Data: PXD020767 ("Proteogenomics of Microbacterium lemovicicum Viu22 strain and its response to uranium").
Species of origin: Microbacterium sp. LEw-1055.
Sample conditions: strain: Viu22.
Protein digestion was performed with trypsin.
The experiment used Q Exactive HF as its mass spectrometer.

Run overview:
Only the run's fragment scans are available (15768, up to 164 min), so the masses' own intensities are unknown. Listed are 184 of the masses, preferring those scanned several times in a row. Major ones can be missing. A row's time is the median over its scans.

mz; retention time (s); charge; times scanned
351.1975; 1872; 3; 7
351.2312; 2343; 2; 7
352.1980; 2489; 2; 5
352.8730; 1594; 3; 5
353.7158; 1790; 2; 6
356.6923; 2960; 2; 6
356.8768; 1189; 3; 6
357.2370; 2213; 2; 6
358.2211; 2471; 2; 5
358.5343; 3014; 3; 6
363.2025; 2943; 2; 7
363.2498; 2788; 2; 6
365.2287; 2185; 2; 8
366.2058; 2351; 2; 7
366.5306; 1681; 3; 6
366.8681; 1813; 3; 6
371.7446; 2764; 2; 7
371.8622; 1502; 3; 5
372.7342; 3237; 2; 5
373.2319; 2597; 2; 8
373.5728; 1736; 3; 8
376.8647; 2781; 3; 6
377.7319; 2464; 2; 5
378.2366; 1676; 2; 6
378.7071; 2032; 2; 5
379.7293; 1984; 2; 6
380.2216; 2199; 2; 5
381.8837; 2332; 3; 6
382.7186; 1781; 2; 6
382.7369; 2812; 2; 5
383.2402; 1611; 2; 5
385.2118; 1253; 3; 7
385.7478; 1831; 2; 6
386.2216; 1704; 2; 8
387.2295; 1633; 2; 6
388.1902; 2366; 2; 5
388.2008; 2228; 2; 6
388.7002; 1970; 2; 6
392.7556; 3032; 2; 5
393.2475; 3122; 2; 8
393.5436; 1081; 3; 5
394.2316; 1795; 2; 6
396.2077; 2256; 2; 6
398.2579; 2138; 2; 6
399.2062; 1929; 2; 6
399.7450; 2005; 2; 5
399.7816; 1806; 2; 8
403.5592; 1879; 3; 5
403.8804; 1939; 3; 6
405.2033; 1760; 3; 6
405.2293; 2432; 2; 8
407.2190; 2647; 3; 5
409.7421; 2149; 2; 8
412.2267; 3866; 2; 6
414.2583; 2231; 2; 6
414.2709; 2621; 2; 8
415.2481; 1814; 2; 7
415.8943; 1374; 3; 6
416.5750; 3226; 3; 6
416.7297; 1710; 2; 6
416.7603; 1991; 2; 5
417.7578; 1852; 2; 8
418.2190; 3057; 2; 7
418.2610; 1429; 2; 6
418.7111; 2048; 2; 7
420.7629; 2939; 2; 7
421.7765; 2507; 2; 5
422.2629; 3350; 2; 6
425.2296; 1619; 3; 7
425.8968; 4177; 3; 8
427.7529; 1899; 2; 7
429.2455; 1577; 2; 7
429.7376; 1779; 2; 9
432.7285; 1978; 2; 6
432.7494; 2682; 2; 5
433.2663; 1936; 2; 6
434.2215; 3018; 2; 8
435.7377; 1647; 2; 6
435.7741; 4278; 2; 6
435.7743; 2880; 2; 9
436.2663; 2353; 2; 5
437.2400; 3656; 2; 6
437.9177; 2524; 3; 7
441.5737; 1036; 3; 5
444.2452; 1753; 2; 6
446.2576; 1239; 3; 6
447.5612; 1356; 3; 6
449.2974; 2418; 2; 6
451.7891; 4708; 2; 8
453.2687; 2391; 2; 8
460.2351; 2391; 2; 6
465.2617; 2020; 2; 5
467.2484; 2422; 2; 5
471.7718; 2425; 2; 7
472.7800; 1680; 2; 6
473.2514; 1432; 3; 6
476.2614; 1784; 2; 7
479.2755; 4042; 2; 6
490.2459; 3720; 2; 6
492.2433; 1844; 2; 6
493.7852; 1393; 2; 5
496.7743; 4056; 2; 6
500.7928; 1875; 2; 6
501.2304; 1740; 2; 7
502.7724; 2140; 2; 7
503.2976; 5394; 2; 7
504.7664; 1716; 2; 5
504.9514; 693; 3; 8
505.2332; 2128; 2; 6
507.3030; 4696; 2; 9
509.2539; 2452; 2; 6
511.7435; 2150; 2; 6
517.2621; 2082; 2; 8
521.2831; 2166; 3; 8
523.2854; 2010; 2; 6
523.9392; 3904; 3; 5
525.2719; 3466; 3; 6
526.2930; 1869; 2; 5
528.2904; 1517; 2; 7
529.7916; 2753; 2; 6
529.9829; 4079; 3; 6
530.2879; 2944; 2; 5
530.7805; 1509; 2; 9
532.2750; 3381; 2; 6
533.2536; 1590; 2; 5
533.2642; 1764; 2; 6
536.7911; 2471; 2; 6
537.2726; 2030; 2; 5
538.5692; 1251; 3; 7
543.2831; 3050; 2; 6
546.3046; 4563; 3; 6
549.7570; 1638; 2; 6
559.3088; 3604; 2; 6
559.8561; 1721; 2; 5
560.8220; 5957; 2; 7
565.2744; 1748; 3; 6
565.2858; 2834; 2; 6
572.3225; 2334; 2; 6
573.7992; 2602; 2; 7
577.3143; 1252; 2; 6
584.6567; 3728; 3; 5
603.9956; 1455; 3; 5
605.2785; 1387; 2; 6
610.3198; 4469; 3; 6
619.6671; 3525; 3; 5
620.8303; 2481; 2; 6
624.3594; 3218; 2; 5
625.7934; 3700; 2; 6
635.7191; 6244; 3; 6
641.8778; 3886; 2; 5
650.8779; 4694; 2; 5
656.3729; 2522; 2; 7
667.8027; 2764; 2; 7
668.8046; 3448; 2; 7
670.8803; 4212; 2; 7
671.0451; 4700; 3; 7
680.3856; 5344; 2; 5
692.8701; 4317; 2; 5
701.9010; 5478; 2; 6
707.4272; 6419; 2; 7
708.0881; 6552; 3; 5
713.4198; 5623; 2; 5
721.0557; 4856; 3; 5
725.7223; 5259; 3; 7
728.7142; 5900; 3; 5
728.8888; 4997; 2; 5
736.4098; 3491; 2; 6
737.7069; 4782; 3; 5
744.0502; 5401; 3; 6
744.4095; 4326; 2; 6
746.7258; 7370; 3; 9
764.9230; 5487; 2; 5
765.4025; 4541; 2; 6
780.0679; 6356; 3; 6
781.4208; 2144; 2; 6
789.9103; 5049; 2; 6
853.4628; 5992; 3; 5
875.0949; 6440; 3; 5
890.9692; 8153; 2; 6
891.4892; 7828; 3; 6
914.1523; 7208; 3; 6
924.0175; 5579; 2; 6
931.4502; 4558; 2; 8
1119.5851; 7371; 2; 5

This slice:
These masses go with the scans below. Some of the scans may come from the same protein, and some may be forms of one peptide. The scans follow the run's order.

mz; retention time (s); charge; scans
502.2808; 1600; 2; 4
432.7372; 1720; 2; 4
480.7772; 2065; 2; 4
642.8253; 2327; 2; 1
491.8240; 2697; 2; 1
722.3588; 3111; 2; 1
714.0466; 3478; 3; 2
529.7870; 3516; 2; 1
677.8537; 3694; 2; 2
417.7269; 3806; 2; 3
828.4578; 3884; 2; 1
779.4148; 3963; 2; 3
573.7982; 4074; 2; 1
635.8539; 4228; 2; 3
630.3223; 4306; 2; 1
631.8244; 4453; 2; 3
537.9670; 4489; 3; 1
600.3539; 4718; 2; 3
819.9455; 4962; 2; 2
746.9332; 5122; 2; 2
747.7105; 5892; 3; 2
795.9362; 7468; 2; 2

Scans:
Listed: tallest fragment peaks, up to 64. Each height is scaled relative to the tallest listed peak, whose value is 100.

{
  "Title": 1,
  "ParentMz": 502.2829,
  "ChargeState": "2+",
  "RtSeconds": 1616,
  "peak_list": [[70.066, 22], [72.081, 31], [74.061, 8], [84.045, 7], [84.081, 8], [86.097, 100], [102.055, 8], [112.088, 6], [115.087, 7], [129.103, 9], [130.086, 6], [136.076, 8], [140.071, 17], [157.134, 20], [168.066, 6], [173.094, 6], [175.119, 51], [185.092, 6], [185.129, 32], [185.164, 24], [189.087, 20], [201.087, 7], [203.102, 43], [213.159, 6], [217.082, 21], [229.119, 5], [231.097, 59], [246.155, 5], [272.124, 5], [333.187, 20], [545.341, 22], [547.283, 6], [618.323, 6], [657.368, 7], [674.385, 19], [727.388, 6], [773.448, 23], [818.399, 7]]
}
Likeliest peptide: not identified

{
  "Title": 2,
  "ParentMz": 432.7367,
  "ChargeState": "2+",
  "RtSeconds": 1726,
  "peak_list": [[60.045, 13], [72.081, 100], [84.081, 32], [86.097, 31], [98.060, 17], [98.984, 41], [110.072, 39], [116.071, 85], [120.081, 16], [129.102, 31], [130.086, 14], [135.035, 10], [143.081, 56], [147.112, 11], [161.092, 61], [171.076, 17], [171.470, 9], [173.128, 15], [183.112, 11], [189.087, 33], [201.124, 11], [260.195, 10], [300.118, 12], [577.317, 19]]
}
Likeliest peptide: STVTDTLK (confidence 0.98)
Peak assignments: y1 147.112, y2 260.195, y5 577.317, b2 189.087, y1-H2O 129.102, y1-NH3 130.086, b2-H2O 171.076, a1 60.045, a2 161.092, TV-CO internal 173.128, TV-H2O internal 183.112, TV internal 201.124, V immonium 72.081, K-NH3 immonium 84.081, L/I immonium 86.097

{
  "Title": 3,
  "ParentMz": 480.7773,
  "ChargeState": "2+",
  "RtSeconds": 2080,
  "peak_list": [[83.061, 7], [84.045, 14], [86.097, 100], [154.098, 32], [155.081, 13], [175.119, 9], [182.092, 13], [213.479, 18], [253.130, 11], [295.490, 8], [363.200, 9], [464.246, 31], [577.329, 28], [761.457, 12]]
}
Likeliest peptide: QAALLTSTR (confidence 0.98)
Peak assignments: y1 175.119, y3 363.200, y4 464.246, y5 577.329, y7 761.457, b2-H2O 182.092, b3-H2O 253.130, Q-NH3 immonium 84.045, L/I immonium 86.097

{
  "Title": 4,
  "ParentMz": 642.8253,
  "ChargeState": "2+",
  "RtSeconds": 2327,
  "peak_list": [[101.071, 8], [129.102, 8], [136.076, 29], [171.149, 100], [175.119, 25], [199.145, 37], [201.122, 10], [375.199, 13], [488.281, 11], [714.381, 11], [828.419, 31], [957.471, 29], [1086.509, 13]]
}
Likeliest peptide: VVEEGGPELAER (confidence 0.99)
Peak assignments: y1 175.119, y3 375.199, y4 488.281, y6 714.381, y8 828.419, y9 957.471, y10 1086.509, b2 199.145, a2 171.149

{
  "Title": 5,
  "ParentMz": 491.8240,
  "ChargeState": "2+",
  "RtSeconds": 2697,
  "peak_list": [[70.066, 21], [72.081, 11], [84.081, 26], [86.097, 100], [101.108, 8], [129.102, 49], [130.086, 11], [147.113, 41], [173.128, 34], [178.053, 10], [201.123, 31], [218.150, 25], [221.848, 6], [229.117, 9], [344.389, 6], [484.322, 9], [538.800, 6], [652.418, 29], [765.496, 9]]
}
Likeliest peptide: TRLIPAIAK (confidence 0.99)
Peak assignments: y1 147.113, y2 218.150, b4 484.322, b6 652.418, b7 765.496, y1-H2O 129.102, y1-NH3 130.086, y2-NH3 201.123, P immonium 70.066, K-NH3 immonium 84.081, L/I immonium 86.097, K immonium 101.108

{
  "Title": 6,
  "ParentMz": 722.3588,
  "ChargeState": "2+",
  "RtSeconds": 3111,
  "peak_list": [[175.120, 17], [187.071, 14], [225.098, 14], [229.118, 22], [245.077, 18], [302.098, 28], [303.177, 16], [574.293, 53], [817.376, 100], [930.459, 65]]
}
Likeliest peptide: LDEGVIGADAAEQR (confidence 0.90)
Peak assignments: y1 175.120, y2 303.177, y5 574.293, y8 817.376, y9 930.459, b2 229.118, EG internal 187.071, DE internal 245.077, DEG internal 302.098

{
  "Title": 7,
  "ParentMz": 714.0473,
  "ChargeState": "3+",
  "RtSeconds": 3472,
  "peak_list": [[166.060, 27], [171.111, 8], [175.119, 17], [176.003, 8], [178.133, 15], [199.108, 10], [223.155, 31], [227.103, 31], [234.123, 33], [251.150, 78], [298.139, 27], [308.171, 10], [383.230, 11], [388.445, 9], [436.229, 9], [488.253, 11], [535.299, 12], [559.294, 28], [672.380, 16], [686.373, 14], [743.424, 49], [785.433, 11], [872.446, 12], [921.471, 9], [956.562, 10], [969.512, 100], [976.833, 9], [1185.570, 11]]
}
Likeliest peptide: LHGLGAHVAVTDPEAIANAQR (confidence 0.99)
Peak assignments: y1 175.119, y4 488.253, y5 559.294, y6 672.380, y7 743.424, y8 872.446, y9 969.512, y11 1185.570, b2 251.150, b3 308.171, b7 686.373, b8 785.433, a2 223.155, GL internal 171.111, PE-CO internal 199.108, PE internal 227.103, PEA internal 298.139

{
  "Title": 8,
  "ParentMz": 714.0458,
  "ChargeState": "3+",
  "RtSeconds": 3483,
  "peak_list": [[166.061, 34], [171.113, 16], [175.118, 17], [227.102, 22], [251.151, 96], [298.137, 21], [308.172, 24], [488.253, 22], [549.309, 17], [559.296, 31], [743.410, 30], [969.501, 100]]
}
Same precursor as scan 7 and at about the same time. The peaks in common include scan 7's b2, b3, y1, y4, y5, y7 and y9.
Likeliest peptide: LHGLGAHVAVTDPEAIANAQR (confidence 0.90)
Peak assignments: y1 175.118, y4 488.253, y5 559.296, y7 743.410, y9 969.501, b2 251.151, b3 308.172, b6 549.309, GL internal 171.113, PE internal 227.102, PEA internal 298.137

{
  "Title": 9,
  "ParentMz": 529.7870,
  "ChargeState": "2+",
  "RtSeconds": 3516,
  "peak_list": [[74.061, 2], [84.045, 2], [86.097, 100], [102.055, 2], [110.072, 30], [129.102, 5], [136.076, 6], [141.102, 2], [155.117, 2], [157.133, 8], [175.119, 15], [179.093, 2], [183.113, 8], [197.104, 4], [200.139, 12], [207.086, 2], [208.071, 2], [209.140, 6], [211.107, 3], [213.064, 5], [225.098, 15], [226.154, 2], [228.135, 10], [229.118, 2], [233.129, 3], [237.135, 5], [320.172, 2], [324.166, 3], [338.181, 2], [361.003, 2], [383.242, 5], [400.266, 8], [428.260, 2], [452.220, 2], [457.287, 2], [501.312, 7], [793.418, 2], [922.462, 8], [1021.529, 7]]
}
Likeliest peptide: unidentified

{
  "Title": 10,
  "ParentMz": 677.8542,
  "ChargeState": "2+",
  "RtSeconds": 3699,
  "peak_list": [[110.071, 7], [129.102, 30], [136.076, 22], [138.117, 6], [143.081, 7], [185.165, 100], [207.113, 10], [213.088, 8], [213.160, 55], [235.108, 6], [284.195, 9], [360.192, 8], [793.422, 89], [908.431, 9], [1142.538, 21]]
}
Likeliest peptide: VIAYDPYVTSAR (confidence 0.90)
Peak assignments: y7 793.422, y8 908.431, y10 1142.538, b2 213.160, b3 284.195, a2 185.165, AY-CO internal 207.113, DP internal 213.088, AY internal 235.108, PYV internal 360.192, Y immonium 136.076

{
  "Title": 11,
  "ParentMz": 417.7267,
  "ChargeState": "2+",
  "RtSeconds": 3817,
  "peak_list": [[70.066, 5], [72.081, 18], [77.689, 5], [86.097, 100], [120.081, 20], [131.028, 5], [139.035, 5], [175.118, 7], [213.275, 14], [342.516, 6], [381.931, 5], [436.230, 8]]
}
Likeliest peptide: no reliable match

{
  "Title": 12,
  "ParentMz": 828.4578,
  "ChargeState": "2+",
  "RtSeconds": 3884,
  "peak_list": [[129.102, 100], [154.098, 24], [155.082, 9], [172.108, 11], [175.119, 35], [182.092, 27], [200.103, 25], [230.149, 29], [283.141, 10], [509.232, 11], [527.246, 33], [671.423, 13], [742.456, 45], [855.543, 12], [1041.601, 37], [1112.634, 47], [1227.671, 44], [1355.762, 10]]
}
Likeliest peptide: QATKDAGEIAGLNVLR (confidence 0.99)
Peak assignments: y1 175.119, y6 671.423, y7 742.456, y8 855.543, y10 1041.601, y11 1112.634, y12 1227.671, y13 1355.762, b2 200.103, b2-H2O 182.092, b3-H2O 283.141, b5-NH3 527.246, a2 172.108, TK internal 230.149

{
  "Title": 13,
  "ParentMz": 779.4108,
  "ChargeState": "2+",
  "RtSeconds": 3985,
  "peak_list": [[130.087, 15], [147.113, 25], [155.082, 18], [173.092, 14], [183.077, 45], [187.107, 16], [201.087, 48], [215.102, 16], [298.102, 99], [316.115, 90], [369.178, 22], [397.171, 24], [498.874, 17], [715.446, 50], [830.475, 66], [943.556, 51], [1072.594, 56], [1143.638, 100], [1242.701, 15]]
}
Likeliest peptide: EADVAEIDALREVK (confidence 0.99)
Peak assignments: y1 147.113, y6 715.446, y7 830.475, y8 943.556, y9 1072.594, y10 1143.638, y11 1242.701, b2 201.087, b3 316.115, y1-NH3 130.087, b2-H2O 183.077, b3-H2O 298.102, b4-H2O 397.171, a2 173.092, DV-CO internal 187.107, DV internal 215.102

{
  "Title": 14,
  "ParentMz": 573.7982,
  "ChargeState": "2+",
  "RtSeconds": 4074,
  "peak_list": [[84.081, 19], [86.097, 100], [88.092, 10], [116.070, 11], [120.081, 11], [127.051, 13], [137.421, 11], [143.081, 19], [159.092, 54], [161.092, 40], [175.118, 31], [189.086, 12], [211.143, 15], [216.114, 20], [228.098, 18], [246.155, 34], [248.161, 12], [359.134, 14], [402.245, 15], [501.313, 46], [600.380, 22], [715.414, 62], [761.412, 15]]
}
Likeliest peptide: TSGWDVVGVAR (confidence 0.99)
Peak assignments: y1 175.118, y2 246.155, y4 402.245, y5 501.313, y6 600.380, y7 715.414, b2 189.086, b3-H2O 228.098, a2 161.092, GWD internal 359.134, W immonium 159.092

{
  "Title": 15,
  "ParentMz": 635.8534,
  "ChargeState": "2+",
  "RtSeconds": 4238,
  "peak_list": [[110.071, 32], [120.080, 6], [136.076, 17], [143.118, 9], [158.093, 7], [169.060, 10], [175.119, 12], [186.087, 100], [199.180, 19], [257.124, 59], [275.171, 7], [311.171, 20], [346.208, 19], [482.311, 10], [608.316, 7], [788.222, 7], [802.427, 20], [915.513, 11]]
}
Likeliest peptide: ANAVLELDVAGAK (confidence 0.99)
Peak assignments: y3 275.171, y4 346.208, y8 802.427, y9 915.513, b2 186.087, b3 257.124, b2-NH3 169.060, a2 158.093

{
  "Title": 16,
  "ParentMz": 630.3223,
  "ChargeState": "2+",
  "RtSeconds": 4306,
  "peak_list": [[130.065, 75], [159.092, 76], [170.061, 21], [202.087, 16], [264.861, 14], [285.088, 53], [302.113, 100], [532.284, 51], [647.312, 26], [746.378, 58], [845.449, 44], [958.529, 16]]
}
Likeliest peptide: WDIVVDTAGQR (confidence 0.99)
Peak assignments: y5 532.284, y6 647.312, y7 746.378, y8 845.449, y9 958.529, b2 302.113, W immonium 159.092

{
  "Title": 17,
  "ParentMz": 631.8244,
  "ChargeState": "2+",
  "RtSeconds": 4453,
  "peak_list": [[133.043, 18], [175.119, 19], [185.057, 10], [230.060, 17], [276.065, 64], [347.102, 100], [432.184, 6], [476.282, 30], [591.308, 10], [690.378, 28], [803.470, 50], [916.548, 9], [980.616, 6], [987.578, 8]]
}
Likeliest peptide: C[Carbamidomethyl]DALLVDTISR (confidence 0.99)
Protein: Fe-S cluster assembly protein SufB (RSA3_12935, A0A147F5H7, Microbacterium testaceum)
Peak assignments: y1 175.119, y4 476.282, y5 591.308, y6 690.378, y7 803.470, y8 916.548, y9 987.578, b2 276.065, b3 347.102, a1 133.043

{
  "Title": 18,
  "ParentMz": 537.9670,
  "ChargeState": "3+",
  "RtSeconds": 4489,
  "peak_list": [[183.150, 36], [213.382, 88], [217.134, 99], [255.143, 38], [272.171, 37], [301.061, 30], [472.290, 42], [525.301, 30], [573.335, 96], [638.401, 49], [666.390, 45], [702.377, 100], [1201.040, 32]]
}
Likeliest peptide: LGREPLPFETSLPR (confidence 0.90)
Peak assignments: y2 272.171, y4 472.290, y5 573.335, y6 702.377, b6 666.390, y2-NH3 255.143, a6 638.401

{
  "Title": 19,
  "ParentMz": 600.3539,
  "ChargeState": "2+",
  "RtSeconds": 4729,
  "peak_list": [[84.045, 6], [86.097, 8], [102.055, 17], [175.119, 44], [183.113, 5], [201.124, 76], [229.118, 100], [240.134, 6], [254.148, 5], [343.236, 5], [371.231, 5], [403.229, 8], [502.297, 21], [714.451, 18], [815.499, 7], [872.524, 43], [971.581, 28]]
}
Likeliest peptide: VEVGTIVVLDR (confidence 0.99)
Protein: 50S ribosomal protein L21 (RSA3_01885, A0A147FBK9, Microbacterium testaceum)
Peak assignments: y1 175.119, y3 403.229, y4 502.297, y6 714.451, y7 815.499, y8 872.524, y9 971.581, b2 229.118, a2 201.124, VGTI internal 371.231, E-H2O immonium 84.045, L/I immonium 86.097, E immonium 102.055

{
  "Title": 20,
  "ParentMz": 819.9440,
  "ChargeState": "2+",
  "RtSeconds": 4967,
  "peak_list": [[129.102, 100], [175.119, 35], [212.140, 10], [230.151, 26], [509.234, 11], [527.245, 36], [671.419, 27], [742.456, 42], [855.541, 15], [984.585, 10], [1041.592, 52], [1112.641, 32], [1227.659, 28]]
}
Compared with scan 12, the neutral mass is about 17.03 Da lighter. The peaks in common include that scan's y1, y6, y7, y8, y11 and y12.
Likeliest peptide: [Gln->pyro-Glu]-QATKDAGEIAGLNVLR (confidence 0.99)
Peak assignments: y1 175.119, y6 671.419, y7 742.456, y8 855.541, y9 984.585, y11 1112.641, y12 1227.659, b5 527.245, b5-H2O 509.234, TK-H2O internal 212.140, TK internal 230.151

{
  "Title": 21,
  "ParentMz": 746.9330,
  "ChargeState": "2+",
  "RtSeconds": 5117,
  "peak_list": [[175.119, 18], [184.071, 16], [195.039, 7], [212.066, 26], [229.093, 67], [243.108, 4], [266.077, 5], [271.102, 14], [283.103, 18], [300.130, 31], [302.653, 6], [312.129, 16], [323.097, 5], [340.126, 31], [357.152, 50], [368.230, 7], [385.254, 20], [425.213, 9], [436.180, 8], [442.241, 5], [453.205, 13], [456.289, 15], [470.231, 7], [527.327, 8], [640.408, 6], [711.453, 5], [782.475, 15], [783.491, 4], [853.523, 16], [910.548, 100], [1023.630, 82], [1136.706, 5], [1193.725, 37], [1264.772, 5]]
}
Likeliest peptide: NNAGIIGAAALAAPIR (confidence 0.99)
Peak assignments: y1 175.119, y3 385.254, y4 456.289, y5 527.327, y6 640.408, y7 711.453, y8 782.475, y9 853.523, y10 910.548, y11 1023.630, y12 1136.706, y13 1193.725, y14 1264.772, b2 229.093, b3 300.130, b4 357.152, b5 470.231, y3-NH3 368.230, b2-NH3 212.066, b3-NH3 283.103, b4-NH3 340.126, b5-NH3 453.205, a5 442.241, NAG internal 243.108

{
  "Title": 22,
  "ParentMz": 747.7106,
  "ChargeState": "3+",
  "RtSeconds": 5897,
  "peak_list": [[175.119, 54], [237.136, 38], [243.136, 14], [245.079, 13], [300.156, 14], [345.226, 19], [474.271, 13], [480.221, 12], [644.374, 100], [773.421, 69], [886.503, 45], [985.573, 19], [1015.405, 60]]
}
Likeliest peptide: VHNEYGADEIQVLEGLEAVR (confidence 0.99)
Peak assignments: y1 175.119, y3 345.226, y4 474.271, y6 644.374, y7 773.421, y8 886.503, y9 985.573, b2 237.136, b4 480.221, b9 1015.405, EI internal 243.136, DE internal 245.079, LEG internal 300.156

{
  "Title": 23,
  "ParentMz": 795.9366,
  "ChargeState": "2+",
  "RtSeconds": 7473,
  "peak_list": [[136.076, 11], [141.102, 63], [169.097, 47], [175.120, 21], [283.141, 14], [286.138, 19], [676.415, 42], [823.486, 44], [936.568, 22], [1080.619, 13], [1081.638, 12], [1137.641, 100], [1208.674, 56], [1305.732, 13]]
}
Likeliest peptide: IGDPAGGSLFAGLFLR (confidence 0.99)
Protein: Probable cytosol aminopeptidase (RSA3_13145, A0A147F5B3, Microbacterium testaceum)
Peak assignments: y1 175.120, y6 676.415, y7 823.486, y8 936.568, y10 1080.619, y11 1137.641, y12 1208.674, y13 1305.732, b3 286.138, PA-CO internal 141.102, PA internal 169.097, PAGG internal 283.141

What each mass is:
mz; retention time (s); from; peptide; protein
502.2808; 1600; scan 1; unknown; -
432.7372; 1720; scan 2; STVTDTLK; -
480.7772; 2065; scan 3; QAALLTSTR; -
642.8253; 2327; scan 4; VVEEGGPELAER; -
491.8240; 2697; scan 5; TRLIPAIAK; -
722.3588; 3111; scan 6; LDEGVIGADAAEQR; -
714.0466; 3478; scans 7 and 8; LHGLGAHVAVTDPEAIANAQR; -
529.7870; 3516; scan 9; unknown; -
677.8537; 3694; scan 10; VIAYDPYVTSAR; -
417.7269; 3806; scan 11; unknown; -
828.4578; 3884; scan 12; QATKDAGEIAGLNVLR; -
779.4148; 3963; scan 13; EADVAEIDALREVK; -
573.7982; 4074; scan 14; TSGWDVVGVAR; -
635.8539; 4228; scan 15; ANAVLELDVAGAK; -
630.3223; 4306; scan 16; WDIVVDTAGQR; -
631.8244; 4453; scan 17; C[Carbamidomethyl]DALLVDTISR; Fe-S cluster assembly protein SufB (A0A147F5H7)
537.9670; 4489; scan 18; LGREPLPFETSLPR; -
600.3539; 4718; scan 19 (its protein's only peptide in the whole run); VEVGTIVVLDR; 50S ribosomal protein L21 (A0A147FBK9) (rests on one peptide)
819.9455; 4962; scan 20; [Gln->pyro-Glu]-QATKDAGEIAGLNVLR; -
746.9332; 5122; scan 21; NNAGIIGAAALAAPIR; -
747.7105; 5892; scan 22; VHNEYGADEIQVLEGLEAVR; -
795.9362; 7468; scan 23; IGDPAGGSLFAGLFLR; Probable cytosol aminopeptidase (A0A147F5B3)